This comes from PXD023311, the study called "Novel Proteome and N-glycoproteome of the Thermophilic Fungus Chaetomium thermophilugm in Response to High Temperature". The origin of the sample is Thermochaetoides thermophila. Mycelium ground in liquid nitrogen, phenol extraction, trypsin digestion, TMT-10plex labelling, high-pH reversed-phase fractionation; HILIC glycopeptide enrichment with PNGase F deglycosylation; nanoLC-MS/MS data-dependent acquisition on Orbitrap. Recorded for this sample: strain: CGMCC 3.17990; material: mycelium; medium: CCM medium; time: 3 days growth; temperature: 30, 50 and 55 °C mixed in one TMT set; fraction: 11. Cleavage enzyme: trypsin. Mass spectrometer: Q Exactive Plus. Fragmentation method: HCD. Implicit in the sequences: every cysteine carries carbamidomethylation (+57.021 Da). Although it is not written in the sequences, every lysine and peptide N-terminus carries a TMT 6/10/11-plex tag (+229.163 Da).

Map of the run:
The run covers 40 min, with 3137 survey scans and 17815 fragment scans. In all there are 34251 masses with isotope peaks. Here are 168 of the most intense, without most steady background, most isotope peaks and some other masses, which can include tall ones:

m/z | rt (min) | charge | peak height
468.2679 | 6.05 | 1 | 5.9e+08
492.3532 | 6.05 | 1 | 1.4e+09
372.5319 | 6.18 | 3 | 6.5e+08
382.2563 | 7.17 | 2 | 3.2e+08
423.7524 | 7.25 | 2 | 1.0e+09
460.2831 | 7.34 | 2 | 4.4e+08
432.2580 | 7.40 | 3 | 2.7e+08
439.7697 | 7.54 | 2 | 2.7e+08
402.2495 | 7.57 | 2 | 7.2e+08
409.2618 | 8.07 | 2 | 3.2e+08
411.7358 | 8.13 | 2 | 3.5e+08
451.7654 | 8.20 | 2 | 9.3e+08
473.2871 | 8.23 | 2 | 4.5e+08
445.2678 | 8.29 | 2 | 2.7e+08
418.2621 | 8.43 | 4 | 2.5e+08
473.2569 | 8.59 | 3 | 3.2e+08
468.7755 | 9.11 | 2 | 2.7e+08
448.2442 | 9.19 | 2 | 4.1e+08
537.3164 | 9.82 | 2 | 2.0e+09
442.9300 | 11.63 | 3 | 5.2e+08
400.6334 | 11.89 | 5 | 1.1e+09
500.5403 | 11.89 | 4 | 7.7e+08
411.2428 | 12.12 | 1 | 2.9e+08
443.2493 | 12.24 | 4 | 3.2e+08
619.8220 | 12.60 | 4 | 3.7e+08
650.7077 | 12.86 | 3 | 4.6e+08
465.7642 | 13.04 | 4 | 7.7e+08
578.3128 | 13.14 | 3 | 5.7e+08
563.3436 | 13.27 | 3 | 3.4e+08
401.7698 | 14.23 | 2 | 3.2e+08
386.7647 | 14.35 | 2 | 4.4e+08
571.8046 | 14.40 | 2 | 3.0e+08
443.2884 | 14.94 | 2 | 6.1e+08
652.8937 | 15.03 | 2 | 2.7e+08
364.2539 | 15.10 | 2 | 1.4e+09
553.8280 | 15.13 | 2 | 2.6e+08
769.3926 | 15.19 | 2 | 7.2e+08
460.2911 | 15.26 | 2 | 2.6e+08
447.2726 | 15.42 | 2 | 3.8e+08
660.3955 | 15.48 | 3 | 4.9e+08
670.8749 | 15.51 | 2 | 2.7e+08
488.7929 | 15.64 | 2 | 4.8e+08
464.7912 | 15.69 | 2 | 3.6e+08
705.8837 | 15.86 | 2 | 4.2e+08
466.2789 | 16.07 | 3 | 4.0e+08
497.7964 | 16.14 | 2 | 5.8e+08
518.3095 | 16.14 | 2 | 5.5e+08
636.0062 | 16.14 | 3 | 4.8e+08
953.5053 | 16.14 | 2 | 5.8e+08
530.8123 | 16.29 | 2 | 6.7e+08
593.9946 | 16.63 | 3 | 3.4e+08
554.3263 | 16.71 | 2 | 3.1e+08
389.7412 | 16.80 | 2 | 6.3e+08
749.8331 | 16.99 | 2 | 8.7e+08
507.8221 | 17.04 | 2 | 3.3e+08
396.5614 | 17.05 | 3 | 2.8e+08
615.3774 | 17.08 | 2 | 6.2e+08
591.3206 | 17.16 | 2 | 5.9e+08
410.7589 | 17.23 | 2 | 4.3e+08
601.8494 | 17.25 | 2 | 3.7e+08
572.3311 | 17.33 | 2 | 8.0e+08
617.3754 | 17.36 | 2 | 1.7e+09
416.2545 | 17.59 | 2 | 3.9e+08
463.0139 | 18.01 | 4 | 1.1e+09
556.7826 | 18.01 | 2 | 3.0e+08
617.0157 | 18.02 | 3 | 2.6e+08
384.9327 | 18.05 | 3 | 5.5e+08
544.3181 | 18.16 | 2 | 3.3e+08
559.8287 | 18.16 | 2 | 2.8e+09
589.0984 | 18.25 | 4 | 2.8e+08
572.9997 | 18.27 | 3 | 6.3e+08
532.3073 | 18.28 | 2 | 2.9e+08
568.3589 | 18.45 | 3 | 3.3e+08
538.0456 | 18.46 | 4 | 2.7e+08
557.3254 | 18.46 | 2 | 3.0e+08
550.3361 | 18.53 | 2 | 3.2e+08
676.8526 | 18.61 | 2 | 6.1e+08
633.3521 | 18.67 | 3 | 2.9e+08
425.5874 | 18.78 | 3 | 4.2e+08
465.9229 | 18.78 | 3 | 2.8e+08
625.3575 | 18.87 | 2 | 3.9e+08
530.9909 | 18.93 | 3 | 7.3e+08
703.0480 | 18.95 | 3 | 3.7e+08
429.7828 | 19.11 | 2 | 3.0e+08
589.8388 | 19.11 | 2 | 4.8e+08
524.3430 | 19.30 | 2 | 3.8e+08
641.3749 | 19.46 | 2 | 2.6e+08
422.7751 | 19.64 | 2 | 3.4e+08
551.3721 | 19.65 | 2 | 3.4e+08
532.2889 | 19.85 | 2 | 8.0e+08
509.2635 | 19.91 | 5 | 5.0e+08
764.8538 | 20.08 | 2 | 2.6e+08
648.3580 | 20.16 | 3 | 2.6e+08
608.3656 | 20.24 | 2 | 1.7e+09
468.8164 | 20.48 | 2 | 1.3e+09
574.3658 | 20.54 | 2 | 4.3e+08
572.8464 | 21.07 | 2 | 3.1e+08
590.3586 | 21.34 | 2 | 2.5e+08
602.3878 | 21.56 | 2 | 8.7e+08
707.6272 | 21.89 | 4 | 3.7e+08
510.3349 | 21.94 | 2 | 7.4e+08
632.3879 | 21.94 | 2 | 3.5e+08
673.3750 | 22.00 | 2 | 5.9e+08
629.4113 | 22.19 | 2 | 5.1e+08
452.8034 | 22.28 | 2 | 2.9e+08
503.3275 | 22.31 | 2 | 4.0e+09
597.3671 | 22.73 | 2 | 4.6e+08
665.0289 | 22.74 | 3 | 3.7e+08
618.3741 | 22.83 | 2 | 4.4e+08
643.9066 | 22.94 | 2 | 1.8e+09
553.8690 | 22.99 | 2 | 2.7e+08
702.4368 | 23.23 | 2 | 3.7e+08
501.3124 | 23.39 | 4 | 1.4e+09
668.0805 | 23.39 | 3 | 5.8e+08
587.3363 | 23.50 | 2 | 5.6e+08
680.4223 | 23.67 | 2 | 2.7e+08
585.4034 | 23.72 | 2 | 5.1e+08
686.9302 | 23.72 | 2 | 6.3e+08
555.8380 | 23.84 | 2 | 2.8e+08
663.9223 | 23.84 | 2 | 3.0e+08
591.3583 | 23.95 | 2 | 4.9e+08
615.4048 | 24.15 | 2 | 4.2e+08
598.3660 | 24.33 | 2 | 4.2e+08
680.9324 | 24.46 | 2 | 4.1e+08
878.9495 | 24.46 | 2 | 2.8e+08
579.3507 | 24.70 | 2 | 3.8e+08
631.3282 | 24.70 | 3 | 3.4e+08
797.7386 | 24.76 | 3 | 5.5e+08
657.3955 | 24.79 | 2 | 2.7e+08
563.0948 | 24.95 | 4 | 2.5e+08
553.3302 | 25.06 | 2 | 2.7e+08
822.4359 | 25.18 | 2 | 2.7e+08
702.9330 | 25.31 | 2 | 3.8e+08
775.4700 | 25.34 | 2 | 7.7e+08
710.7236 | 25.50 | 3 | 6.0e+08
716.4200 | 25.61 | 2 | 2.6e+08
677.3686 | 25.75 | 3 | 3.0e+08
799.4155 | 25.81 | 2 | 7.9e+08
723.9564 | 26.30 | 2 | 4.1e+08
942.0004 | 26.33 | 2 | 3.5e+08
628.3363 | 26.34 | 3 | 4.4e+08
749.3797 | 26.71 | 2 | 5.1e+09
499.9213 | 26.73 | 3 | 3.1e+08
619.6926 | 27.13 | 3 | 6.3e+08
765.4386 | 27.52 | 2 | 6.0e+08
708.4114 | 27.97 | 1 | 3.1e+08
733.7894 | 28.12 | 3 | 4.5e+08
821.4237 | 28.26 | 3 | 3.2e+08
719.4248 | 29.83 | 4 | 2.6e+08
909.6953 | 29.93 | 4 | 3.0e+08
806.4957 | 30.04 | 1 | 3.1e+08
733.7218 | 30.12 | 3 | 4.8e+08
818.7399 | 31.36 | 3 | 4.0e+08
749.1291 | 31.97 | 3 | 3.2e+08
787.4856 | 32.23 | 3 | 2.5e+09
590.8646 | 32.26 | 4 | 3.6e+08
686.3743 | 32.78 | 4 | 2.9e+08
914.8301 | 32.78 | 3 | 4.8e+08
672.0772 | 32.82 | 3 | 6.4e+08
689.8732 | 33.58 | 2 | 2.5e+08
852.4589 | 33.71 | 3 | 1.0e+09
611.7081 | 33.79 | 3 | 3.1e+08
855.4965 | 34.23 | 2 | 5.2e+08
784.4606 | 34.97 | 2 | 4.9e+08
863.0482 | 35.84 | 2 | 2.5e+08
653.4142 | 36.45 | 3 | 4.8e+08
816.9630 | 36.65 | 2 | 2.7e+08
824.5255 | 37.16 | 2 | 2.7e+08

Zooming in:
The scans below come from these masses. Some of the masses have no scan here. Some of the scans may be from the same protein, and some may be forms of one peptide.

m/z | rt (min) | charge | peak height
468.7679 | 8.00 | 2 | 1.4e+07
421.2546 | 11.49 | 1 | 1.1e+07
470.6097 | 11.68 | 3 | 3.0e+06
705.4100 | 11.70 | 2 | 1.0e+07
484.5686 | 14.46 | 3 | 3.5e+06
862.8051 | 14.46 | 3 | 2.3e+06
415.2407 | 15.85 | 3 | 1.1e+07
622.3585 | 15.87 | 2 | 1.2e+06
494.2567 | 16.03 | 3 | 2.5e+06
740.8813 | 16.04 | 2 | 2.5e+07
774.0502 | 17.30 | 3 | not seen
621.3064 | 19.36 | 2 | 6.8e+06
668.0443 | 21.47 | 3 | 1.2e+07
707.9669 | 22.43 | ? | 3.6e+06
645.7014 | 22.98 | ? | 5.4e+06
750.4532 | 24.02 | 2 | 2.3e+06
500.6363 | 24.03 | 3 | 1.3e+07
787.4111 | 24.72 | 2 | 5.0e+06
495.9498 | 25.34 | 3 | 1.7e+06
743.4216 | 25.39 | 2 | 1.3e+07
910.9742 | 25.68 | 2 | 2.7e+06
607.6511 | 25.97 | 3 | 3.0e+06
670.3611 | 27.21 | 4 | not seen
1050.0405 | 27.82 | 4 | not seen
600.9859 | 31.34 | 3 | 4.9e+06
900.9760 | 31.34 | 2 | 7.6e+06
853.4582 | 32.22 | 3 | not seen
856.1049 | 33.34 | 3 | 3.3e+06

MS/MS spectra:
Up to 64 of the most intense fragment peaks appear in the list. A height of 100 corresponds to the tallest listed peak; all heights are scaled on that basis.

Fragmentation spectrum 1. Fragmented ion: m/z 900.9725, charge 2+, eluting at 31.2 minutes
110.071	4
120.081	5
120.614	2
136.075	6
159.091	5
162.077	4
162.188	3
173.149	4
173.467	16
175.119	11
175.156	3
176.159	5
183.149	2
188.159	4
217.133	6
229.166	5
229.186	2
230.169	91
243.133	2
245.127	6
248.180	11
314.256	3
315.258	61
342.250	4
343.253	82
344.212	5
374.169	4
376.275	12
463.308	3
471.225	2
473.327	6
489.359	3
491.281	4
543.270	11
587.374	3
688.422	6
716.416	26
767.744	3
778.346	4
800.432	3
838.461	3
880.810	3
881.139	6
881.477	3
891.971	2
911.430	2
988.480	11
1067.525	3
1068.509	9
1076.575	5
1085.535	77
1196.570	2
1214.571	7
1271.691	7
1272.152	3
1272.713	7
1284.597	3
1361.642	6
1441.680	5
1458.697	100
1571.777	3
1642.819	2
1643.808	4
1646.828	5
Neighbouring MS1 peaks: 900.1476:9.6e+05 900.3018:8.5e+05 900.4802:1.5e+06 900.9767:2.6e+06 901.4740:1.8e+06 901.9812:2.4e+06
Best candidate: IPFEPPLSSWNER
Posterior probability: 0.99
Competing matches: none found
Ions assigned:
110.071	4	?
120.081	5	Imm-F
120.614	2	?
136.075	6	?
159.091	5	Imm-W
162.077	4	?
162.188	3	?
173.149	4	?
173.467	16	?
175.119	11	y1
175.156	3	?
176.159	5	?
183.149	2	?
188.159	4	?
217.133	6	int PF-CO
229.166	5	?
229.186	2	?
230.169	91	whole tag
243.133	2	?
245.127	6	int PF
248.180	11	?
314.256	3	?
315.258	61	a1
342.250	4	?
343.253	82	b1
344.212	5	?
374.169	4	int PFE
376.275	12	?
463.308	3	?
471.225	2	int PFEP
473.327	6	?
489.359	3	?
491.281	4	?
543.270	11	y9++
587.374	3	b3
688.422	6	a4
716.416	26	b4
767.744	3	?
778.346	4	y6
800.432	3	?
838.461	3	?
880.810	3	?
881.139	6	?
881.477	3	?
891.971	2	p-H2O++
911.430	2	?
988.480	11	y8
1067.525	3	y9-H2O
1068.509	9	y9-NH3
1076.575	5	?
1085.535	77	y9
1196.570	2	y10-H2O
1214.571	7	y10
1271.691	7	?
1272.152	3	?
1272.713	7	?
1284.597	3	?
1361.642	6	y11
1441.680	5	y12-NH3
1458.697	100	y12
1571.777	3	?
1642.819	2	?
1643.808	4	?
1646.828	5	?

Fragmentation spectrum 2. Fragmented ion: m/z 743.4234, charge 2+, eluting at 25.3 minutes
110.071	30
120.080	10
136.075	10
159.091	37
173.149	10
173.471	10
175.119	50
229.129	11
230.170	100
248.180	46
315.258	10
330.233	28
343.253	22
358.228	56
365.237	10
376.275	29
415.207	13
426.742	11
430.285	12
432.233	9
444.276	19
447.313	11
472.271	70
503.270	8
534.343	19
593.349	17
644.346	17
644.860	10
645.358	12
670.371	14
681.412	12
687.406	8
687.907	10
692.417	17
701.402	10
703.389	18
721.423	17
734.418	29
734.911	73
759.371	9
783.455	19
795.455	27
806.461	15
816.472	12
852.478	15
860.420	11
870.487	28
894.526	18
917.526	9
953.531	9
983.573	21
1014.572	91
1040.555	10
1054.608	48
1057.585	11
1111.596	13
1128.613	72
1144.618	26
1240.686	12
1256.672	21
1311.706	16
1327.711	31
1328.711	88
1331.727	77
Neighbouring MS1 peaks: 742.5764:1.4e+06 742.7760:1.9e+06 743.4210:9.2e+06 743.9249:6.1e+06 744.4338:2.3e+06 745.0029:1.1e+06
Best candidate: QNPTLSLAWAR
Posterior probability: 0.99
Competing matches: none found
Ions assigned:
110.071	30	?
120.080	10	?
136.075	10	?
159.091	37	Imm-W
173.149	10	?
173.471	10	?
175.119	50	y1
229.129	11	y2-NH3
230.170	100	whole tag
248.180	46	?
315.258	10	?
330.233	28	a1
343.253	22	?
358.228	56	b1
365.237	10	?
376.275	29	?
415.207	13	y3-NH3
426.742	11	?
430.285	12	?
432.233	9	y3
444.276	19	a2
447.313	11	?
472.271	70	b2
503.270	8	y4
534.343	19	?
593.349	17	?
644.346	17	?
644.860	10	?
645.358	12	?
670.371	14	b4
681.412	12	?
687.406	8	?
687.907	10	?
692.417	17	?
701.402	10	?
703.389	18	y6
721.423	17	?
734.418	29	p-H2O++
734.911	73	p-NH3++
759.371	9	?
783.455	19	b5
795.455	27	?
806.461	15	?
816.472	12	y7
852.478	15	b6-H2O
860.420	11	?
870.487	28	b6
894.526	18	?
917.526	9	y8
953.531	9	?
983.573	21	b7
1014.572	91	y9
1040.555	10	?
1054.608	48	b8
1057.585	11	?
1111.596	13	y10-NH3
1128.613	72	y10
1144.618	26	?
1240.686	12	b9
1256.672	21	?
1311.706	16	?
1327.711	31	?
1328.711	88	?
1331.727	77	?
Looks chimeric with: LSYVNFSAK/2 at m/z 743.93, with y1 376.28, b2 430.29, y2 447.31, y3 534.34, b3 593.35, y4 681.41, b4 692.42, y5 795.46, b5 806.46, y6 894.53, b6 953.53, b7 1040.56, y7 1057.59, y8 1144.62

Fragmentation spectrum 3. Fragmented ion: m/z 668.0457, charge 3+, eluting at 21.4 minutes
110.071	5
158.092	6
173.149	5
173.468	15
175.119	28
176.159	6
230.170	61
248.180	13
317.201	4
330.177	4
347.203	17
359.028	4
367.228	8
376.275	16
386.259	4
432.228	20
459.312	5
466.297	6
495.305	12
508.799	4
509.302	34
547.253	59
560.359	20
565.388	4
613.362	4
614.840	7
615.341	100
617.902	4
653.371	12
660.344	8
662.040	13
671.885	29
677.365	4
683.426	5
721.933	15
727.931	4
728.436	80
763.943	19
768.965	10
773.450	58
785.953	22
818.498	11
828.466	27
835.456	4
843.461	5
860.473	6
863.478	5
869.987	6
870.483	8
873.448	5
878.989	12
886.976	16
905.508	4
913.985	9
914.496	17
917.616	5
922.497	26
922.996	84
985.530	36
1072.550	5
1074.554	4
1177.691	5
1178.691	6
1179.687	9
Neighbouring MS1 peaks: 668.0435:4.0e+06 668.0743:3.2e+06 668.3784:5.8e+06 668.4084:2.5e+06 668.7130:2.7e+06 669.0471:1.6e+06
Best candidate: SDDIKPDILAETAR
Posterior probability: 0.99
Competing matches: none found
Ions assigned:
110.071	5	?
158.092	6	y1-NH3
173.149	5	?
173.468	15	?
175.119	28	y1
176.159	6	?
230.170	61	whole tag
248.180	13	?
317.201	4	b1
330.177	4	y3-NH3
347.203	17	y3
359.028	4	?
367.228	8	?
376.275	16	?
386.259	4	?
432.228	20	b2
459.312	5	?
466.297	6	?
495.305	12	?
508.799	4	?
509.302	34	b5++
547.253	59	b3
560.359	20	?
565.388	4	?
613.362	4	?
614.840	7	?
615.341	100	b7++
617.902	4	?
653.371	12	?
660.344	8	b4
662.040	13	p-H2O+++
671.885	29	b8++
677.365	4	?
683.426	5	int DIKP
721.933	15	?
727.931	4	?
728.436	80	?
763.943	19	b10++
768.965	10	?
773.450	58	y7
785.953	22	y12++
818.498	11	?
828.466	27	b11++
835.456	4	?
843.461	5	y13++
860.473	6	?
863.478	5	?
869.987	6	b12-H2O++
870.483	8	b12-H2O++ 13C
873.448	5	?
878.989	12	b12++
886.976	16	?
905.508	4	b13-H2O++
913.985	9	?
914.496	17	?
917.616	5	?
922.497	26	?
922.996	84	?
985.530	36	y9
1072.550	5	?
1074.554	4	?
1177.691	5	?
1178.691	6	?
1179.687	9	?

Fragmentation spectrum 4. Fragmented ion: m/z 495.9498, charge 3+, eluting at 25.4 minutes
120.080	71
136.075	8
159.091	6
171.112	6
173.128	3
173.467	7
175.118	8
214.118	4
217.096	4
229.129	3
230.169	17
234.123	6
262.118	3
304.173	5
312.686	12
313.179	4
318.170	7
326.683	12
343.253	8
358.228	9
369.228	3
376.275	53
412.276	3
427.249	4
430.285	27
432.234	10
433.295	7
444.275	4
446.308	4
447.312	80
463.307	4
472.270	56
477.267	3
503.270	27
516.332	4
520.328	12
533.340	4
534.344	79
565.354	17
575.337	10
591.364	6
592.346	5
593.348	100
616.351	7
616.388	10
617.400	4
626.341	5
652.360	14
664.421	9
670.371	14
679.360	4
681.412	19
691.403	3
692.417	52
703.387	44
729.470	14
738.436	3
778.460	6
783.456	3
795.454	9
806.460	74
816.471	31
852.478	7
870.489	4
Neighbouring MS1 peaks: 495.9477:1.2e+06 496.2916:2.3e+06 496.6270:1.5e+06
Same neutral mass as scan 2, in a different charge state and at about the same time. The peaks in common include scan 2's b4, b5, b6, y1, y3, y4, y6 and y7.
Best candidate: QNPTLSLAWAR
Posterior probability: 0.99
Competing matches: none found
Ions assigned:
120.080	71	?
136.075	8	?
159.091	6	Imm-W
171.112	6	?
173.128	3	?
173.467	7	?
175.118	8	y1
214.118	4	?
217.096	4	?
229.129	3	y2-NH3
230.169	17	whole tag
234.123	6	?
262.118	3	?
304.173	5	?
312.686	12	?
313.179	4	?
318.170	7	?
326.683	12	?
343.253	8	?
358.228	9	b1
369.228	3	?
376.275	53	?
412.276	3	?
427.249	4	?
430.285	27	?
432.234	10	y3
433.295	7	?
444.275	4	a2
446.308	4	?
447.312	80	?
463.307	4	?
472.270	56	b2
477.267	3	?
503.270	27	y4
516.332	4	?
520.328	12	?
533.340	4	?
534.344	79	?
565.354	17	?
575.337	10	?
591.364	6	?
592.346	5	?
593.348	100	?
616.351	7	y5
616.388	10	?
617.400	4	?
626.341	5	?
652.360	14	b4-H2O
664.421	9	?
670.371	14	b4
679.360	4	?
681.412	19	?
691.403	3	?
692.417	52	?
703.387	44	y6
729.470	14	?
738.436	3	?
778.460	6	?
783.456	3	b5
795.454	9	?
806.460	74	?
816.471	31	y7
852.478	7	b6-H2O
870.489	4	b6
Looks chimeric with: LSYVNFSAK/3 at m/z 496.29, with y1 376.28, b2 430.29, y2 447.31, y3 534.34, b3 593.35, y4 681.41, b4 692.42, y5 795.45, b5 806.46

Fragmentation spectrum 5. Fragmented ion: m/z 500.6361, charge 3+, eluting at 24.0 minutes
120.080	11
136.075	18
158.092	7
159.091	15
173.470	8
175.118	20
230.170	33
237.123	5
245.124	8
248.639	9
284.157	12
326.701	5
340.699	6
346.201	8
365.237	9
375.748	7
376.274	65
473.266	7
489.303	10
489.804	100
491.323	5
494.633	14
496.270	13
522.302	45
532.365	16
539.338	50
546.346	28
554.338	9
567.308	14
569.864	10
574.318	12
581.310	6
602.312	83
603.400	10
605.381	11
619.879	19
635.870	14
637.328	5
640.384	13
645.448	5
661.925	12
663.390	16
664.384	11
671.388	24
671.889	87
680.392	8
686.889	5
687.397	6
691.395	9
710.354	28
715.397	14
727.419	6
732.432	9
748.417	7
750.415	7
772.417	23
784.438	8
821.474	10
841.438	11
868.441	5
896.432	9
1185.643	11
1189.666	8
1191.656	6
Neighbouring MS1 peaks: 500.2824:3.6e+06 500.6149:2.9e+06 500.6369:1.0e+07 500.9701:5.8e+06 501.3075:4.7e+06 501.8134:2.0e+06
Best candidate: YKIDIFSR
Posterior probability: 0.99
Competing matches: none found
Ions assigned:
120.080	11	Imm-F
136.075	18	Imm-Y
158.092	7	y1-NH3
159.091	15	?
173.470	8	?
175.118	20	y1
230.170	33	whole tag
237.123	5	?
245.124	8	y2-NH3
248.639	9	?
284.157	12	?
326.701	5	?
340.699	6	?
346.201	8	?
365.237	9	a1
375.748	7	b2++
376.274	65	?
473.266	7	?
489.303	10	?
489.804	100	b4++
491.323	5	?
494.633	14	p-H2O+++
496.270	13	?
522.302	45	y4
532.365	16	?
539.338	50	?
546.346	28	b5++
554.338	9	y7++
567.308	14	?
569.864	10	?
574.318	12	?
581.310	6	?
602.312	83	?
603.400	10	?
605.381	11	?
619.879	19	b6++
635.870	14	?
637.328	5	y5
640.384	13	?
645.448	5	?
661.925	12	?
663.390	16	b7++
664.384	11	?
671.388	24	?
671.889	87	?
680.392	8	?
686.889	5	?
687.397	6	?
691.395	9	?
710.354	28	?
715.397	14	?
727.419	6	?
732.432	9	?
748.417	7	?
750.415	7	y6
772.417	23	?
784.438	8	?
821.474	10	?
841.438	11	?
868.441	5	?
896.432	9	?
1185.643	11	?
1189.666	8	?
1191.656	6	?

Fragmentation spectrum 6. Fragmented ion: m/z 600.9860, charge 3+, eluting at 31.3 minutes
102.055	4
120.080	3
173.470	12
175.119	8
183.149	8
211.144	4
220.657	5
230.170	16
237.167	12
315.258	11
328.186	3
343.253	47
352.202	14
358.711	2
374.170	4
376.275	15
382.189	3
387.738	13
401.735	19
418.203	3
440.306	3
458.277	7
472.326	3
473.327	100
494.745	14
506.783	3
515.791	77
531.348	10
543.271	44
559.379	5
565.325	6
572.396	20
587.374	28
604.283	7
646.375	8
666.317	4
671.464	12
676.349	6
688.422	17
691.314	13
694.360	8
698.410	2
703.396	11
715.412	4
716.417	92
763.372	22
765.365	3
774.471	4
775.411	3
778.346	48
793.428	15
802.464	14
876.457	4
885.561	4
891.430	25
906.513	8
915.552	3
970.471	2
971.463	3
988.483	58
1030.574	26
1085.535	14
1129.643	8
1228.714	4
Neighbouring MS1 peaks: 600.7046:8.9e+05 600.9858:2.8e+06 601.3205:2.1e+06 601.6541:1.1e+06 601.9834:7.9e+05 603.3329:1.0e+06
Same neutral mass as scan 1, at another charge and at about the same time. Recurring here: scan 1's b1, b3, b4, y1, y6, y8, y9 and y9++.
Best candidate: IPFEPPLSSWNER
Posterior probability: 0.99
Competing matches: none found
Ions assigned:
102.055	4	Imm-E
120.080	3	Imm-F
173.470	12	?
175.119	8	y1
183.149	8	int PL-CO
211.144	4	int PL
220.657	5	?
230.170	16	whole tag
237.167	12	?
315.258	11	a1
328.186	3	?
343.253	47	b1
352.202	14	?
358.711	2	?
374.170	4	int PFE
376.275	15	?
382.189	3	?
387.738	13	?
401.735	19	?
418.203	3	y3
440.306	3	b2
458.277	7	?
472.326	3	?
473.327	100	?
494.745	14	y8++
506.783	3	?
515.791	77	?
531.348	10	?
543.271	44	y9++
559.379	5	a3
565.325	6	?
572.396	20	?
587.374	28	b3
604.283	7	y4
646.375	8	?
666.317	4	?
671.464	12	?
676.349	6	?
688.422	17	a4
691.314	13	y5
694.360	8	?
698.410	2	b4-H2O
703.396	11	?
715.412	4	?
716.417	92	b4
763.372	22	?
765.365	3	?
774.471	4	?
775.411	3	?
778.346	48	y6
793.428	15	?
802.464	14	?
876.457	4	?
885.561	4	?
891.430	25	y7
906.513	8	?
915.552	3	?
970.471	2	y8-H2O
971.463	3	y8-NH3
988.483	58	y8
1030.574	26	?
1085.535	14	y9
1129.643	8	?
1228.714	4	?

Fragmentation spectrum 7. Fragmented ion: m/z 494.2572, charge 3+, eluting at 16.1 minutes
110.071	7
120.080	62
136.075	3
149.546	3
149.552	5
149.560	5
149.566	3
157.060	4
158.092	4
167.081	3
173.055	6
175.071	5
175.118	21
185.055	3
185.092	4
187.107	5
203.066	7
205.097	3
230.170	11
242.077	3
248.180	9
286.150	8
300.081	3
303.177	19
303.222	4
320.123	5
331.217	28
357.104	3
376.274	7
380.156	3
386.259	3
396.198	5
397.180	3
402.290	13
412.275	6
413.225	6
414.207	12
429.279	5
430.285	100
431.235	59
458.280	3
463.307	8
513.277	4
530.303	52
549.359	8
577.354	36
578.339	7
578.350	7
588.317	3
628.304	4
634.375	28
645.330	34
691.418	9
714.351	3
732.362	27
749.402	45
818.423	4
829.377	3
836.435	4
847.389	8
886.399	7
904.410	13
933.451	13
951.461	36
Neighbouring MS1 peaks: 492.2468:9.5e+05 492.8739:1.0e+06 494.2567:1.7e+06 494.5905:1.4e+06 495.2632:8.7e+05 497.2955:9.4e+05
Best candidate: TVFGDSDVQQR
Posterior probability: 0.99
Competing matches: none found
Ions assigned:
110.071	7	?
120.080	62	Imm-F
136.075	3	?
149.546	3	?
149.552	5	?
149.560	5	?
149.566	3	?
157.060	4	?
158.092	4	y1-NH3
167.081	3	?
173.055	6	int GD
175.071	5	int DS-CO
175.118	21	y1
185.055	3	int DS-H2O
185.092	4	?
187.107	5	?
203.066	7	int DS
205.097	3	int FG
230.170	11	whole tag
242.077	3	?
248.180	9	?
286.150	8	y2-NH3
300.081	3	?
303.177	19	y2
303.222	4	a1
320.123	5	int FGD
331.217	28	b1
357.104	3	?
376.274	7	?
380.156	3	?
386.259	3	?
396.198	5	?
397.180	3	?
402.290	13	a2
412.275	6	b2-H2O
413.225	6	y3-H2O
414.207	12	y3-NH3
429.279	5	?
430.285	100	b2
431.235	59	y3
458.280	3	?
463.307	8	?
513.277	4	y4-NH3
530.303	52	y4
549.359	8	a3
577.354	36	b3
578.339	7	?
578.350	7	?
588.317	3	?
628.304	4	y5-NH3
634.375	28	b4
645.330	34	y5
691.418	9	?
714.351	3	y6-H2O
732.362	27	y6
749.402	45	b5
818.423	4	b6-H2O
829.377	3	y7-H2O
836.435	4	b6
847.389	8	y7
886.399	7	y8-H2O
904.410	13	y8
933.451	13	b7-H2O
951.461	36	b7

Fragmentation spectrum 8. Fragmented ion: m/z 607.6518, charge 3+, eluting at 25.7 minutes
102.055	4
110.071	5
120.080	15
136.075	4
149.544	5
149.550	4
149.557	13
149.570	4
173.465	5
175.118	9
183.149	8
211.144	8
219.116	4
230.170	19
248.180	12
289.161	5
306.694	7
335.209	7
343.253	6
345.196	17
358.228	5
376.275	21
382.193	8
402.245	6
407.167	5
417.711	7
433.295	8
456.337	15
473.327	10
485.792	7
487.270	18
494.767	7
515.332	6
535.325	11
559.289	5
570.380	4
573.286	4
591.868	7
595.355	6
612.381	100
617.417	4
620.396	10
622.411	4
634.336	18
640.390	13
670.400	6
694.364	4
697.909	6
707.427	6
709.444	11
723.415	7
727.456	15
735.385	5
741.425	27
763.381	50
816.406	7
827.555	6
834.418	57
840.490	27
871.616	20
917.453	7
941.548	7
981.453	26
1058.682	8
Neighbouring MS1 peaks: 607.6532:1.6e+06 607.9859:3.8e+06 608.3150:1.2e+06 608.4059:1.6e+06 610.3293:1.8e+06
Best candidate: QEFEAM(+15.99)VEPLLNR
Posterior probability: 0.99
Competing matches: none found
Ions assigned:
102.055	4	Imm-E
110.071	5	?
120.080	15	Imm-F
136.075	4	?
149.544	5	?
149.550	4	?
149.557	13	?
149.570	4	?
173.465	5	?
175.118	9	y1
183.149	8	int PL-CO
211.144	8	int PL
219.116	4	?
230.170	19	whole tag
248.180	12	?
289.161	5	y2
306.694	7	y5++
335.209	7	?
343.253	6	?
345.196	17	?
358.228	5	b1
376.275	21	?
382.193	8	?
402.245	6	y3
407.167	5	?
417.711	7	?
433.295	8	?
456.337	15	?
473.327	10	?
485.792	7	?
487.270	18	b2
494.767	7	?
515.332	6	y4
535.325	11	?
559.289	5	?
570.380	4	?
573.286	4	?
591.868	7	?
595.355	6	y5-NH3
612.381	100	y5
617.417	4	?
620.396	10	?
622.411	4	?
634.336	18	b3
640.390	13	?
670.400	6	?
694.364	4	?
697.909	6	?
707.427	6	?
709.444	11	?
723.415	7	y6-H2O
727.456	15	?
735.385	5	a4
741.425	27	y6
763.381	50	b4
816.406	7	b5-H2O
827.555	6	?
834.418	57	b5
840.490	27	y7
871.616	20	?
917.453	7	b6-CH4SO
941.548	7	?
981.453	26	b6
1058.682	8	?

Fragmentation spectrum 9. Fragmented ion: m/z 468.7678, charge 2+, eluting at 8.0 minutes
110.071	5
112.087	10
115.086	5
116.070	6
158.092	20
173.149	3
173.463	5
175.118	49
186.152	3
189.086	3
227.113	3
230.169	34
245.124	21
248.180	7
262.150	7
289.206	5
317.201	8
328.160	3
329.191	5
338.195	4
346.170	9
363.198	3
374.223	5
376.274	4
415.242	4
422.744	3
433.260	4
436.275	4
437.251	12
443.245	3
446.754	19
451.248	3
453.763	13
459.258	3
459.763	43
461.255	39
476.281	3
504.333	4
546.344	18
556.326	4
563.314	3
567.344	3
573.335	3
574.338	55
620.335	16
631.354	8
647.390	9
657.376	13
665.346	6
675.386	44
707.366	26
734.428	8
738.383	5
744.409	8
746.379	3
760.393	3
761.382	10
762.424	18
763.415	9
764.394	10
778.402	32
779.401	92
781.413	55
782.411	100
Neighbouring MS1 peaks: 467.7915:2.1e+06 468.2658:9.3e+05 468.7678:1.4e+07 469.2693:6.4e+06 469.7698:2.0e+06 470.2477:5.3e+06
Best candidate: SGSLTSR
Posterior probability: 0.99
Competing matches: none found
Ions assigned:
110.071	5	?
112.087	10	Imm-R-NH3
115.086	5	?
116.070	6	?
158.092	20	y1-NH3
173.149	3	?
173.463	5	?
175.118	49	y1
186.152	3	?
189.086	3	int TS
227.113	3	?
230.169	34	whole tag
245.124	21	y2-NH3
248.180	7	?
262.150	7	y2
289.206	5	a1
317.201	8	b1
328.160	3	?
329.191	5	?
338.195	4	?
346.170	9	y3-NH3
363.198	3	y3
374.223	5	b2
376.274	4	?
415.242	4	?
422.744	3	?
433.260	4	a3
436.275	4	?
437.251	12	?
443.245	3	b3-H2O
446.754	19	?
451.248	3	?
453.763	13	?
459.258	3	y4-NH3
459.763	43	p-H2O++
461.255	39	b3
476.281	3	y4
504.333	4	?
546.344	18	a4
556.326	4	b4-H2O
563.314	3	y5
567.344	3	?
573.335	3	?
574.338	55	b4
620.335	16	y6
631.354	8	?
647.390	9	a5
657.376	13	b5-H2O
665.346	6	?
675.386	44	b5
707.366	26	?
734.428	8	?
738.383	5	?
744.409	8	b6-H2O
746.379	3	?
760.393	3	?
761.382	10	?
762.424	18	b6
763.415	9	?
764.394	10	?
778.402	32	?
779.401	92	?
781.413	55	?
782.411	100	?

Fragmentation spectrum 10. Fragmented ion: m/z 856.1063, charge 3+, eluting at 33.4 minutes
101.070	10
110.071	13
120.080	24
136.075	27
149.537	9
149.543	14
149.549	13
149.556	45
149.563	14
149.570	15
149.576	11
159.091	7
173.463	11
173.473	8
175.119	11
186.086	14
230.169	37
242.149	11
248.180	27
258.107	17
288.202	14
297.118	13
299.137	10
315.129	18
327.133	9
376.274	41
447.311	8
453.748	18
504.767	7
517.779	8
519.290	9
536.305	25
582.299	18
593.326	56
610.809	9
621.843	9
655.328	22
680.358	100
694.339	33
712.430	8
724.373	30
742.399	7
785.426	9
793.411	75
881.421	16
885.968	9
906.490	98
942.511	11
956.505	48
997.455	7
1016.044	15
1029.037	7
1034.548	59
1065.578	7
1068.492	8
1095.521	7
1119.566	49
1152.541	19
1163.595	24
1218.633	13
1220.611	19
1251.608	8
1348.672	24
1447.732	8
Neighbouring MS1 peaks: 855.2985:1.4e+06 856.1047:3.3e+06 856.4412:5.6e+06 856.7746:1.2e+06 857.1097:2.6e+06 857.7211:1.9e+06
Best candidate: WYDVLQEGQVYYISGCK
Posterior probability: 0.99
Competing matches: none found
Ions assigned:
101.070	10	Imm-Q
110.071	13	?
120.080	24	?
136.075	27	Imm-Y
149.537	9	?
149.543	14	?
149.549	13	?
149.556	45	?
149.563	14	?
149.570	15	?
149.576	11	?
159.091	7	Imm-W
173.463	11	?
173.473	8	?
175.119	11	?
186.086	14	int GQ
230.169	37	whole tag
242.149	11	int LQ
248.180	27	?
258.107	17	int QE
288.202	14	?
297.118	13	int QEG-H2O
299.137	10	int YY-CO
315.129	18	int QEG
327.133	9	int YY
376.274	41	y1
447.311	8	?
453.748	18	?
504.767	7	?
517.779	8	?
519.290	9	?
536.305	25	y2
582.299	18	?
593.326	56	y3
610.809	9	?
621.843	9	?
655.328	22	?
680.358	100	y4
694.339	33	b3
712.430	8	?
724.373	30	?
742.399	7	?
785.426	9	?
793.411	75	b4
881.421	16	?
885.968	9	?
906.490	98	b5
942.511	11	?
956.505	48	y6
997.455	7	?
1016.044	15	?
1029.037	7	?
1034.548	59	b6
1065.578	7	?
1068.492	8	?
1095.521	7	?
1119.566	49	y7
1152.541	19	?
1163.595	24	b7
1218.633	13	y8
1220.611	19	b8
1251.608	8	?
1348.672	24	b9
1447.732	8	b10

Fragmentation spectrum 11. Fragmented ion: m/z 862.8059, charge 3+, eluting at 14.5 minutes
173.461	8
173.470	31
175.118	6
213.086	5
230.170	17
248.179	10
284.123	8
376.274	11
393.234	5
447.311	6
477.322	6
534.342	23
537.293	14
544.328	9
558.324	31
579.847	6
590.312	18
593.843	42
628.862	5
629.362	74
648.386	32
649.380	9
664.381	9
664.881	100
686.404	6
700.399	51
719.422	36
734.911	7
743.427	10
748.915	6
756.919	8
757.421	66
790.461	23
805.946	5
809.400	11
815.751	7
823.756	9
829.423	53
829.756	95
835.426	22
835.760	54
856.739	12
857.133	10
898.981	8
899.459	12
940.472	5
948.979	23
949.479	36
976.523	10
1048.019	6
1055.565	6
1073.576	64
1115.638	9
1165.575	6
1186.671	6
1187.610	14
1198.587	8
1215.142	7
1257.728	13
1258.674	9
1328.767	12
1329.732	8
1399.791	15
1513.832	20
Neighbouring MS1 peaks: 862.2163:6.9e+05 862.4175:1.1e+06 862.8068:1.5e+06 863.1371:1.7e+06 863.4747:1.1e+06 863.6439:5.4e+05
Best candidate: AKQEAEAAAANPDAAANGTK
Posterior probability: 0.99
Competing matches: none found
Ions assigned:
173.461	8	?
173.470	31	?
175.118	6	?
213.086	5	int PD
230.170	17	whole tag
248.179	10	?
284.123	8	int PDA
376.274	11	y1
393.234	5	?
447.311	6	?
477.322	6	y2
534.342	23	y3
537.293	14	y9++
544.328	9	?
558.324	31	b6++
579.847	6	?
590.312	18	?
593.843	42	b7++
628.862	5	?
629.362	74	b8++
648.386	32	y4
649.380	9	?
664.381	9	?
664.881	100	b9++
686.404	6	int KQEA
700.399	51	b10++
719.422	36	y5
734.911	7	?
743.427	10	?
748.915	6	?
756.919	8	?
757.421	66	b11++
790.461	23	y6
805.946	5	b12++
809.400	11	?
815.751	7	?
823.756	9	?
829.423	53	?
829.756	95	?
835.426	22	?
835.760	54	?
856.739	12	?
857.133	10	p-NH3+++
898.981	8	b14++
899.459	12	?
940.472	5	?
948.979	23	?
949.479	36	?
976.523	10	y8
1048.019	6	?
1055.565	6	?
1073.576	64	y9
1115.638	9	b6
1165.575	6	?
1186.671	6	b7
1187.610	14	y10
1198.587	8	?
1215.142	7	?
1257.728	13	b8
1258.674	9	?
1328.767	12	?
1329.732	8	?
1399.791	15	b10
1513.832	20	b11

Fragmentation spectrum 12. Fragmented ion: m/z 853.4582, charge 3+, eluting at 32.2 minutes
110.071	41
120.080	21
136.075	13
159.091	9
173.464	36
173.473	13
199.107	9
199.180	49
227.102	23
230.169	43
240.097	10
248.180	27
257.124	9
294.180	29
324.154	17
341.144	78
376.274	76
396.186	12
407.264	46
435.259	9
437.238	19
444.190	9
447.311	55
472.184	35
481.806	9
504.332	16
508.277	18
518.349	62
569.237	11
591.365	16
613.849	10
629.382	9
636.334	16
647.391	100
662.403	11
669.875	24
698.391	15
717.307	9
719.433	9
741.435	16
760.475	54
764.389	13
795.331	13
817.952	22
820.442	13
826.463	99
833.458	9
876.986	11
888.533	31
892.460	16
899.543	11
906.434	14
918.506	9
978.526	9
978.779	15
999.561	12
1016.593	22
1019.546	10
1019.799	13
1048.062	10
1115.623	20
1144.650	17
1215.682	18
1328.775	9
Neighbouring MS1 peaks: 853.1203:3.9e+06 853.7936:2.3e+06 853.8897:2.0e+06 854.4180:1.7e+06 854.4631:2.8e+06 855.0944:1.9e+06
Best candidate: not identified

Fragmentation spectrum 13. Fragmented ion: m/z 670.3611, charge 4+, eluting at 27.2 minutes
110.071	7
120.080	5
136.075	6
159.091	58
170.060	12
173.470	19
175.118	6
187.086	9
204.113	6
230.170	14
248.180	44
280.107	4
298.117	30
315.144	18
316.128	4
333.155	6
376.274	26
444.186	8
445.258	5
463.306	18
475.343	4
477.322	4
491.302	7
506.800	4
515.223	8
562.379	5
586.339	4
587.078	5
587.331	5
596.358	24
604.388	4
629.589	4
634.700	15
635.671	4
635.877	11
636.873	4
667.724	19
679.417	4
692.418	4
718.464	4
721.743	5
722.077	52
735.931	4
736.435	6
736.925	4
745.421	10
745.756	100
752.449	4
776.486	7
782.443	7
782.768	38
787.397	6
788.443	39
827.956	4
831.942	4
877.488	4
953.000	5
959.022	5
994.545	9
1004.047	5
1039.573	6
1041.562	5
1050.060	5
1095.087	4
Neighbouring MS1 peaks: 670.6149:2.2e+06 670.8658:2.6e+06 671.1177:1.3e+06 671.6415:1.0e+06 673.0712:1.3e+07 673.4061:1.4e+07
Best candidate: no peptide assigned

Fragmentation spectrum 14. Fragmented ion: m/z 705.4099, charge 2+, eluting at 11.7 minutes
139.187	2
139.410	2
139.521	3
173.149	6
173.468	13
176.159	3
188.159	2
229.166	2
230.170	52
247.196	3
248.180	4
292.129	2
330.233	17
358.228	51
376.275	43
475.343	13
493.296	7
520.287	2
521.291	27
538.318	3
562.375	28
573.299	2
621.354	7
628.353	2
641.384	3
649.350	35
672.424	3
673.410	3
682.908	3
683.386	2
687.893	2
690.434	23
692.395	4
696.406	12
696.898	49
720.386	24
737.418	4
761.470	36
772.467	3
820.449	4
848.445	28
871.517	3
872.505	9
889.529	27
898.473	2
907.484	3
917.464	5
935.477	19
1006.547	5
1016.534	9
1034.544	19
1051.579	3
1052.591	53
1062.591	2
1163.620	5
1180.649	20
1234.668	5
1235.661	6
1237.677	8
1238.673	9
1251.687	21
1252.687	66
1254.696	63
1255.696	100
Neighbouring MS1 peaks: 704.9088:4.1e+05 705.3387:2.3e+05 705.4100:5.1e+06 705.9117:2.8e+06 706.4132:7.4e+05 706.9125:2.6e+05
Best candidate: QYQAQSVK
Posterior probability: 0.99
Competing matches: none found
Ions assigned:
139.187	2	?
139.410	2	?
139.521	3	?
173.149	6	?
173.468	13	?
176.159	3	?
188.159	2	?
229.166	2	?
230.170	52	whole tag
247.196	3	?
248.180	4	?
292.129	2	int YQ
330.233	17	a1
358.228	51	b1
376.275	43	y1
475.343	13	y2
493.296	7	a2
520.287	2	?
521.291	27	b2
538.318	3	?
562.375	28	y3
573.299	2	?
621.354	7	a3
628.353	2	?
641.384	3	?
649.350	35	b3
672.424	3	y4-H2O
673.410	3	y4-NH3
682.908	3	?
683.386	2	?
687.893	2	?
690.434	23	y4
692.395	4	a4
696.406	12	p-H2O++
696.898	49	p-NH3++
720.386	24	b4
737.418	4	?
761.470	36	y5
772.467	3	?
820.449	4	a5
848.445	28	b5
871.517	3	y6-H2O
872.505	9	y6-NH3
889.529	27	y6
898.473	2	?
907.484	3	a6
917.464	5	b6-H2O
935.477	19	b6
1006.547	5	a7
1016.534	9	b7-H2O
1034.544	19	b7
1051.579	3	?
1052.591	53	y7
1062.591	2	?
1163.620	5	?
1180.649	20	?
1234.668	5	?
1235.661	6	?
1237.677	8	?
1238.673	9	?
1251.687	21	?
1252.687	66	?
1254.696	63	?
1255.696	100	?

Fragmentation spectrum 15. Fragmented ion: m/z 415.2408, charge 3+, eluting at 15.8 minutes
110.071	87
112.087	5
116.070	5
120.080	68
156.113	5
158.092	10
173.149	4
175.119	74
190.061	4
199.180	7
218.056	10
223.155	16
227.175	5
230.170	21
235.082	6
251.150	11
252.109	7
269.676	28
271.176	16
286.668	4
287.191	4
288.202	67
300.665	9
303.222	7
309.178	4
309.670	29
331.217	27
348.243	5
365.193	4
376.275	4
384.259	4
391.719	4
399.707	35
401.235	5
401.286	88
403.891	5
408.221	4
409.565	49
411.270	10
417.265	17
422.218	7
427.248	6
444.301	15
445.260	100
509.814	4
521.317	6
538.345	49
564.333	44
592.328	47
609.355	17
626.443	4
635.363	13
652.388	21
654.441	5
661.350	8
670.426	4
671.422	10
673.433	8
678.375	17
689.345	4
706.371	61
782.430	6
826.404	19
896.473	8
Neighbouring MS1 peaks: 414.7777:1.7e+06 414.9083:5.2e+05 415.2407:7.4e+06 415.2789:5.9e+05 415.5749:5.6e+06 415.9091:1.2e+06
Best candidate: TNFNHILR
Posterior probability: 0.99
Competing matches: none found
Ions assigned:
110.071	87	Imm-H
112.087	5	Imm-R-NH3
116.070	5	?
120.080	68	Imm-F
156.113	5	?
158.092	10	y1-NH3
173.149	4	?
175.119	74	y1
190.061	4	?
199.180	7	int IL-CO
218.056	10	?
223.155	16	int HI-CO
227.175	5	int IL
230.170	21	whole tag
235.082	6	?
251.150	11	int HI
252.109	7	int NH
269.676	28	y4++
271.176	16	y2-NH3
286.668	4	?
287.191	4	?
288.202	67	y2
300.665	9	?
303.222	7	a1
309.178	4	?
309.670	29	?
331.217	27	b1
348.243	5	?
365.193	4	int NHI
376.275	4	?
384.259	4	y3-NH3
391.719	4	y6-NH3++
399.707	35	?
401.235	5	?
401.286	88	y3
403.891	5	?
408.221	4	?
409.565	49	p-NH3+++
411.270	10	?
417.265	17	a2
422.218	7	b5++
427.248	6	b2-H2O
444.301	15	?
445.260	100	b2
509.814	4	?
521.317	6	y4-NH3
538.345	49	y4
564.333	44	a3
592.328	47	b3
609.355	17	?
626.443	4	?
635.363	13	y5-NH3
652.388	21	y5
654.441	5	?
661.350	8	?
670.426	4	?
671.422	10	?
673.433	8	?
678.375	17	a4
689.345	4	b4-NH3
706.371	61	b4
782.430	6	y6-NH3
826.404	19	b5-NH3
896.473	8	y7-NH3

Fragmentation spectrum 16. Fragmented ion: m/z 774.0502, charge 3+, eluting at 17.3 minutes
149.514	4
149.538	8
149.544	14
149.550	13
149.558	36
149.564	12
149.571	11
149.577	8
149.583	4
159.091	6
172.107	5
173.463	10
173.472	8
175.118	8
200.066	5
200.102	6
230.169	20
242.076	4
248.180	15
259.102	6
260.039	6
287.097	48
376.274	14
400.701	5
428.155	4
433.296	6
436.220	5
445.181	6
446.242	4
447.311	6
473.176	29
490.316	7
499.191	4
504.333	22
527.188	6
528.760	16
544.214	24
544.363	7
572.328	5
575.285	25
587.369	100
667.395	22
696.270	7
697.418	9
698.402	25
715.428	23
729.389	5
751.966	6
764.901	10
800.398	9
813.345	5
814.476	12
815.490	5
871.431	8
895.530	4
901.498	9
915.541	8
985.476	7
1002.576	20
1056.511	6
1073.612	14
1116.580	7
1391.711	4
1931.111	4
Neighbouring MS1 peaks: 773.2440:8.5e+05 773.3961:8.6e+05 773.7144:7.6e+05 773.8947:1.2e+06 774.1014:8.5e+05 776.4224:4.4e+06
Best candidate: DTEPQANAM(+15.99)GGTSFYGAK at M+1
Posterior probability: 0.99
Competing matches: none found
Ions assigned:
149.514	4	?
149.538	8	?
149.544	14	?
149.550	13	?
149.558	36	?
149.564	12	?
149.571	11	?
149.577	8	?
149.583	4	?
159.091	6	?
172.107	5	?
173.463	10	?
173.472	8	?
175.118	8	?
200.066	5	?
200.102	6	?
230.169	20	whole tag
242.076	4	?
248.180	15	?
259.102	6	?
260.039	6	?
287.097	48	?
376.274	14	y1
400.701	5	?
428.155	4	?
433.296	6	?
436.220	5	?
445.181	6	?
446.242	4	b2
447.311	6	y2
473.176	29	?
490.316	7	?
499.191	4	?
504.333	22	y3
527.188	6	?
528.760	16	?
544.214	24	?
544.363	7	?
572.328	5	?
575.285	25	b3
587.369	100	?
667.395	22	y4
696.270	7	?
697.418	9	?
698.402	25	?
715.428	23	?
729.389	5	?
751.966	6	?
764.901	10	?
800.398	9	b5
813.345	5	?
814.476	12	?
815.490	5	?
871.431	8	b6
895.530	4	?
901.498	9	y6
915.541	8	?
985.476	7	b7
1002.576	20	?
1056.511	6	b8
1073.612	14	?
1116.580	7	y9
1391.711	4	?
1931.111	4	?

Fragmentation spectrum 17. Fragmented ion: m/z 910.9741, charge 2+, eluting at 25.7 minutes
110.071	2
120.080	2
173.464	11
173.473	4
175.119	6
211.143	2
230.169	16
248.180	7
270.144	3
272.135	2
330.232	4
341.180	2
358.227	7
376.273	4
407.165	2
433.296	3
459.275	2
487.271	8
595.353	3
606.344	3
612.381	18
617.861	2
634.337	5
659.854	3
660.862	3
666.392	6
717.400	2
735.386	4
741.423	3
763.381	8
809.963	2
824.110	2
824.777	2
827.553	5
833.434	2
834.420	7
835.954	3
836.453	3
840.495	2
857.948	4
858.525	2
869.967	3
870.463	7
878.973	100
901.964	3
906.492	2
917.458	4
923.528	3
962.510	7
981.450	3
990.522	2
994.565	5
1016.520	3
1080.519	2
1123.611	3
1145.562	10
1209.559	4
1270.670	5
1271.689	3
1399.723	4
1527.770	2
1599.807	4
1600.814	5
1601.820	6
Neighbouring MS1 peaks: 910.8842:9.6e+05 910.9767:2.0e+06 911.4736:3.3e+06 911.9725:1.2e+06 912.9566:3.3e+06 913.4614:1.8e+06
Same neutral mass as scan 8, at another charge and at about the same time. The peaks in common include that scan's b3, b4, b5, b6, y1, y5, y6 and y7.
Best candidate: QEFEAM(+15.99)VEPLLNR
Posterior probability: 0.99
Competing matches: none found
Ions assigned:
110.071	2	?
120.080	2	Imm-F
173.464	11	?
173.473	4	?
175.119	6	y1
211.143	2	?
230.169	16	whole tag
248.180	7	?
270.144	3	?
272.135	2	y2-NH3
330.232	4	a1
341.180	2	?
358.227	7	b1
376.273	4	?
407.165	2	?
433.296	3	?
459.275	2	a2
487.271	8	b2
595.353	3	y5-NH3
606.344	3	a3
612.381	18	y5
617.861	2	?
634.337	5	b3
659.854	3	?
660.862	3	?
666.392	6	?
717.400	2	?
735.386	4	a4
741.423	3	y6
763.381	8	b4
809.963	2	?
824.110	2	?
824.777	2	?
827.553	5	?
833.434	2	?
834.420	7	b5
835.954	3	?
836.453	3	?
840.495	2	y7
857.948	4	?
858.525	2	?
869.967	3	?
870.463	7	?
878.973	100	p-CH4SO++
901.964	3	p-H2O++
906.492	2	?
917.458	4	b6-CH4SO
923.528	3	y8-CH4SO
962.510	7	?
981.450	3	b6
990.522	2	?
994.565	5	y9-CH4SO
1016.520	3	b7-CH4SO
1080.519	2	b7
1123.611	3	y10-CH4SO
1145.562	10	b8-CH4SO
1209.559	4	b8
1270.670	5	y11-CH4SO
1271.689	3	?
1399.723	4	y12-CH4SO
1527.770	2	?
1599.807	4	?
1600.814	5	?
1601.820	6	?

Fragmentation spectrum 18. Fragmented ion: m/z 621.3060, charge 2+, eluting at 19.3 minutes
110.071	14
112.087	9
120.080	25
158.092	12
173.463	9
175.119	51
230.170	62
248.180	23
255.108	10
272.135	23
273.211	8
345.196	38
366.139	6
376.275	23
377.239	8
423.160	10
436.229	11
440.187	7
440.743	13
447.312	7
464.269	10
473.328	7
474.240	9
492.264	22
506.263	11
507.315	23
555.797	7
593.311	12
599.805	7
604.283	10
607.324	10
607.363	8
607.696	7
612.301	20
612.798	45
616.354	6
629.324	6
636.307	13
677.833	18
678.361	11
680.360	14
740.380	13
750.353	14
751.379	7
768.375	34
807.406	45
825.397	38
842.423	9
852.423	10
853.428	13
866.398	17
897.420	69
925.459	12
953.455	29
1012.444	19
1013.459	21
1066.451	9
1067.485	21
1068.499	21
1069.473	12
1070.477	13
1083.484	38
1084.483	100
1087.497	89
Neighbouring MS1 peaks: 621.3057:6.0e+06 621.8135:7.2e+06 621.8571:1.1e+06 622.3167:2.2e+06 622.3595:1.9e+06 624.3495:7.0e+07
Best candidate: DFEFGQNR
Posterior probability: 0.99
Competing matches: none found
Ions assigned:
110.071	14	?
112.087	9	Imm-R-NH3
120.080	25	Imm-F
158.092	12	y1-NH3
173.463	9	?
175.119	51	y1
230.170	62	whole tag
248.180	23	?
255.108	10	?
272.135	23	y2-NH3
273.211	8	?
345.196	38	b1
366.139	6	?
376.275	23	?
377.239	8	?
423.160	10	?
436.229	11	?
440.187	7	?
440.743	13	?
447.312	7	?
464.269	10	a2
473.328	7	?
474.240	9	y4
492.264	22	b2
506.263	11	?
507.315	23	?
555.797	7	?
593.311	12	a3
599.805	7	?
604.283	10	y5-NH3
607.324	10	?
607.363	8	?
607.696	7	?
612.301	20	p-H2O++
612.798	45	p-NH3++
616.354	6	?
629.324	6	?
636.307	13	?
677.833	18	?
678.361	11	?
680.360	14	?
740.380	13	a4
750.353	14	y6
751.379	7	?
768.375	34	b4
807.406	45	?
825.397	38	b5
842.423	9	?
852.423	10	?
853.428	13	?
866.398	17	?
897.420	69	y7
925.459	12	a6
953.455	29	b6
1012.444	19	?
1013.459	21	?
1066.451	9	?
1067.485	21	?
1068.499	21	?
1069.473	12	?
1070.477	13	?
1083.484	38	?
1084.483	100	?
1087.497	89	?

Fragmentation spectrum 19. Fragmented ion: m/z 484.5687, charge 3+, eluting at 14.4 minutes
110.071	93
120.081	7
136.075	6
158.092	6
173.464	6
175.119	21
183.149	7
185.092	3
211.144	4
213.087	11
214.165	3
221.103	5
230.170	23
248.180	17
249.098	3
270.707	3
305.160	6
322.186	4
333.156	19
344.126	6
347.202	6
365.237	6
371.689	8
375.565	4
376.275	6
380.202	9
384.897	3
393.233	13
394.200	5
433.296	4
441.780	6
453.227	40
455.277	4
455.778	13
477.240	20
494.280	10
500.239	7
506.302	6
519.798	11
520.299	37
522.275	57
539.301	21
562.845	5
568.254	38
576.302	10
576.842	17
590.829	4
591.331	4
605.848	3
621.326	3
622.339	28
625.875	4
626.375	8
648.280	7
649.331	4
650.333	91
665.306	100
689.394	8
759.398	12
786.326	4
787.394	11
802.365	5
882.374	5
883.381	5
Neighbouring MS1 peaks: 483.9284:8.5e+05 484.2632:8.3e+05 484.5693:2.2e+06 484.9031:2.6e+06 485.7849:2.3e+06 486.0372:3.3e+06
Best candidate: YEQHPDMFR
Posterior probability: 0.99
Competing matches: none found
Ions assigned:
110.071	93	Imm-H
120.081	7	Imm-F
136.075	6	Imm-Y
158.092	6	y1-NH3
173.464	6	?
175.119	21	y1
183.149	7	?
185.092	3	int PD-CO
211.144	4	?
213.087	11	int PD
214.165	3	?
221.103	5	?
230.170	23	whole tag
248.180	17	?
249.098	3	?
270.707	3	?
305.160	6	y2-NH3
322.186	4	y2
333.156	19	y5++
344.126	6	int PDM
347.202	6	?
365.237	6	a1
371.689	8	?
375.565	4	?
376.275	6	?
380.202	9	?
384.897	3	?
393.233	13	b1
394.200	5	b4++
433.296	4	?
441.780	6	?
453.227	40	y3
455.277	4	?
455.778	13	?
477.240	20	?
494.280	10	a2
500.239	7	b6++
506.302	6	?
519.798	11	?
520.299	37	?
522.275	57	b2
539.301	21	?
562.845	5	?
568.254	38	y4
576.302	10	?
576.842	17	?
590.829	4	?
591.331	4	?
605.848	3	?
621.326	3	?
622.339	28	a3
625.875	4	?
626.375	8	?
648.280	7	y5-NH3
649.331	4	?
650.333	91	b3
665.306	100	y5
689.394	8	?
759.398	12	a4
786.326	4	?
787.394	11	b4
802.365	5	y6
882.374	5	?
883.381	5	?

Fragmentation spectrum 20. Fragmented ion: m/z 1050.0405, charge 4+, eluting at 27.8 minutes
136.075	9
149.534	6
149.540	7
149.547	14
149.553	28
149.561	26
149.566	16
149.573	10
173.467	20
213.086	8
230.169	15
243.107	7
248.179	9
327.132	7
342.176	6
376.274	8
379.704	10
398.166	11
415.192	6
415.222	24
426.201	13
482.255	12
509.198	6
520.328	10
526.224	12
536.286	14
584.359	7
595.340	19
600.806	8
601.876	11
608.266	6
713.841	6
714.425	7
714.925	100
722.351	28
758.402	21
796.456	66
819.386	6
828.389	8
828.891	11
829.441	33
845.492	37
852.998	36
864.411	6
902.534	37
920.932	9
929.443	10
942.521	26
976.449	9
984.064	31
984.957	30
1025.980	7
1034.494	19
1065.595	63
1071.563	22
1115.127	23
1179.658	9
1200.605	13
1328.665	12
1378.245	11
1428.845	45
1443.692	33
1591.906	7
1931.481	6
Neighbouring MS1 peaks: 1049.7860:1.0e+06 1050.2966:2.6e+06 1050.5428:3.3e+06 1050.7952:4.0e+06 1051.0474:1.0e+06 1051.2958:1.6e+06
Best candidate: DHLYALEEQDPDANQVYYVLYPEKPVEGSK
Posterior probability: 0.99
Competing matches: none found
Ions assigned:
136.075	9	Imm-Y
149.534	6	?
149.540	7	?
149.547	14	?
149.553	28	?
149.561	26	?
149.566	16	?
149.573	10	?
173.467	20	?
213.086	8	int DP
230.169	15	whole tag
243.107	7	int NQ
248.179	9	?
327.132	7	int YY
342.176	6	int NQV
376.274	8	y1
379.704	10	b4++
398.166	11	int PDAN
415.192	6	?
415.222	24	b5++
426.201	13	int VYY
482.255	12	b2
509.198	6	?
520.328	10	y3
526.224	12	int PDANQ
536.286	14	b7++
584.359	7	int PEK
595.340	19	b3
600.806	8	b8++
601.876	11	y7++
608.266	6	?
713.841	6	b10-NH3++
714.425	7	?
714.925	100	y9++
722.351	28	b10++
758.402	21	b4
796.456	66	y10++
819.386	6	b12-H2O++
828.389	8	b12++
828.891	11	b12++ 13C
829.441	33	b5
845.492	37	y6
852.998	36	y11++
864.411	6	?
902.534	37	y12++
920.932	9	b14++
929.443	10	?
942.521	26	b6
976.449	9	b15-NH3++
984.064	31	y13++
984.957	30	b15++
1025.980	7	b16-NH3++
1034.494	19	b16++
1065.595	63	y14++
1071.563	22	b7
1115.127	23	y15++
1179.658	9	?
1200.605	13	b8
1328.665	12	b9
1378.245	11	?
1428.845	45	y9
1443.692	33	b10
1591.906	7	y10
1931.481	6	?

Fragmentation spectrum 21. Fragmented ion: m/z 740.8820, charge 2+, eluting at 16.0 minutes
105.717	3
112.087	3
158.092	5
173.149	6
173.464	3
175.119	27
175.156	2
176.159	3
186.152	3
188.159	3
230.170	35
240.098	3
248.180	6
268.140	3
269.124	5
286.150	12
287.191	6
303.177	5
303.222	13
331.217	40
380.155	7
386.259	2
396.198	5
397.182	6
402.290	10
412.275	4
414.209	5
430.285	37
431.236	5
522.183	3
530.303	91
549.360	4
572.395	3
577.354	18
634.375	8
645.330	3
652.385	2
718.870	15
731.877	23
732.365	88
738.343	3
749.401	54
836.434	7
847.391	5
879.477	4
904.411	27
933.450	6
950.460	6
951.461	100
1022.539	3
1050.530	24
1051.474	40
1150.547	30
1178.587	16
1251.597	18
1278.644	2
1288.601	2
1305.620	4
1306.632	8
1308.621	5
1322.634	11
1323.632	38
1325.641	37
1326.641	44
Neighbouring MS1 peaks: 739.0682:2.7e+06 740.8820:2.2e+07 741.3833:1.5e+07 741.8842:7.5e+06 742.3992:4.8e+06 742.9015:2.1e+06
The same neutral mass as scan 7, at another charge and at about the same time. The peaks in common include scan 7's y1, y2, y3, y4, y5, y6, y7 and y8.
Best candidate: TVFGDSDVQQR
Posterior probability: 0.99
Competing matches: none found
Ions assigned:
105.717	3	?
112.087	3	Imm-R-NH3
158.092	5	y1-NH3
173.149	6	?
173.464	3	?
175.119	27	y1
175.156	2	?
176.159	3	?
186.152	3	?
188.159	3	?
230.170	35	whole tag
240.098	3	?
248.180	6	?
268.140	3	?
269.124	5	?
286.150	12	y2-NH3
287.191	6	?
303.177	5	y2
303.222	13	a1
331.217	40	b1
380.155	7	?
386.259	2	?
396.198	5	?
397.182	6	?
402.290	10	a2
412.275	4	b2-H2O
414.209	5	y3-NH3
430.285	37	b2
431.236	5	y3
522.183	3	?
530.303	91	y4
549.360	4	a3
572.395	3	?
577.354	18	b3
634.375	8	b4
645.330	3	y5
652.385	2	?
718.870	15	?
731.877	23	p-H2O++
732.365	88	y6
738.343	3	?
749.401	54	b5
836.434	7	b6
847.391	5	y7
879.477	4	?
904.411	27	y8
933.450	6	b7-H2O
950.460	6	?
951.461	100	b7
1022.539	3	a8
1050.530	24	b8
1051.474	40	y9
1150.547	30	y10
1178.587	16	b9
1251.597	18	?
1278.644	2	?
1288.601	2	?
1305.620	4	?
1306.632	8	?
1308.621	5	?
1322.634	11	?
1323.632	38	?
1325.641	37	?
1326.641	44	?

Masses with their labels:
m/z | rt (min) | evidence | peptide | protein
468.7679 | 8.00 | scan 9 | SGSLTSR | Putative ER to golgi transport protein (G0SHR0)
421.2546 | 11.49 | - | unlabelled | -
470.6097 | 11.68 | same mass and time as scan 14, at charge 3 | QYQAQSVK | Replication protein A subunit (G0SDH1)
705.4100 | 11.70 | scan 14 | QYQAQSVK | Replication protein A subunit (G0SDH1)
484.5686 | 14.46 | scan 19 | YEQHPDMFR | BRO1 domain-containing protein (G0S3A2)
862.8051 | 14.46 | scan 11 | AKQEAEAAAANPDAAANGTK | Uncharacterized protein (G0S8H3)
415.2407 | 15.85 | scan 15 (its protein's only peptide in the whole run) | TNFNHILR | Putative ribosomal protein (G0S6J7) (rests on one peptide)
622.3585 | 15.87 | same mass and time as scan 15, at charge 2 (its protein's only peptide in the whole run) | TNFNHILR | Putative ribosomal protein (G0S6J7) (rests on one peptide)
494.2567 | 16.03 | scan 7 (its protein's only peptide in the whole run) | TVFGDSDVQQR | Thiamine biosynthetic bifunctional enzyme-like protein (G0S545) (rests on one peptide)
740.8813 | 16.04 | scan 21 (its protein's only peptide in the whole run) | TVFGDSDVQQR | Thiamine biosynthetic bifunctional enzyme-like protein (G0S545) (rests on one peptide)
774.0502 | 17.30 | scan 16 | DTEPQANAM(+15.99)GGTSFYGAK at M+1 | Replication protein A subunit (G0SDH1)
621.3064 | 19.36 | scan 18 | DFEFGQNR | Putative ER to golgi transport protein (G0SHR0)
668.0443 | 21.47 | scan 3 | SDDIKPDILAETAR | BRO1 domain-containing protein (G0S3A2)
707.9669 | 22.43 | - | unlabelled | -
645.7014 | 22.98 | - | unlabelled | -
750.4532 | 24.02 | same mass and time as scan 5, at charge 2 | YKIDIFSR | Uncharacterized protein (G0S8H3)
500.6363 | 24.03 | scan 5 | YKIDIFSR | Uncharacterized protein (G0S8H3)
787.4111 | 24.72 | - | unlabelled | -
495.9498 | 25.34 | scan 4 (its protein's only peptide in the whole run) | QNPTLSLAWAR | Thymidylate kinase (G0SD19) (rests on one peptide)
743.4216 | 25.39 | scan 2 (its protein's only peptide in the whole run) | QNPTLSLAWAR | Thymidylate kinase (G0SD19) (rests on one peptide)
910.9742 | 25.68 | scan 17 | QEFEAM(+15.99)VEPLLNR | Uncharacterized protein (G0S8H3)
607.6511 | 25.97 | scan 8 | QEFEAM(+15.99)VEPLLNR | Uncharacterized protein (G0S8H3)
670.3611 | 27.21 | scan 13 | unlabelled | -
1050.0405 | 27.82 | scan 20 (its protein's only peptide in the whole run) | DHLYALEEQDPDANQVYYVLYPEKPVEGSK | Putative GAMM1 protein (G0S9K4) (rests on one peptide)
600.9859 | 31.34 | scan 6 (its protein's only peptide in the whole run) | IPFEPPLSSWNER | DUF2470 domain-containing protein (G0RYE5) (rests on one peptide)
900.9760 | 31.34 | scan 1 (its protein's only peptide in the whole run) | IPFEPPLSSWNER | DUF2470 domain-containing protein (G0RYE5) (rests on one peptide)
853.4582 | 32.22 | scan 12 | unlabelled | -
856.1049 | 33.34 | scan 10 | WYDVLQEGQVYYISGCK | Replication protein A subunit (G0SDH1)

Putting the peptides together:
- Scans 3 and 19: 2 peptides of BRO1 domain-containing protein (CTHT_0020270, G0S3A2, Chaetomium thermophilum). These scans cover residues 31-39 and 596-609 of its 889 residues.
- Scans 5, 8, 11 and 17: 3 peptides of Uncharacterized protein (CTHT_0029880, G0S8H3, Chaetomium thermophilum). These scans cover residues 251-258, 302-314 and 707-726 of its 757 residues.
- Scans 9 and 18: 2 peptides of Putative ER to golgi transport protein (CTHT_0073050, G0SHR0, Chaetomium thermophilum). These scans cover residues 26-32 and 111-118 of its 571 residues.
- Scans 10, 14 and 16: 3 peptides of Replication protein A subunit (CTHT_0051760, G0SDH1, Chaetomium thermophilum). These scans cover residues 92-99, 131-148 and 245-261 of its 617 residues.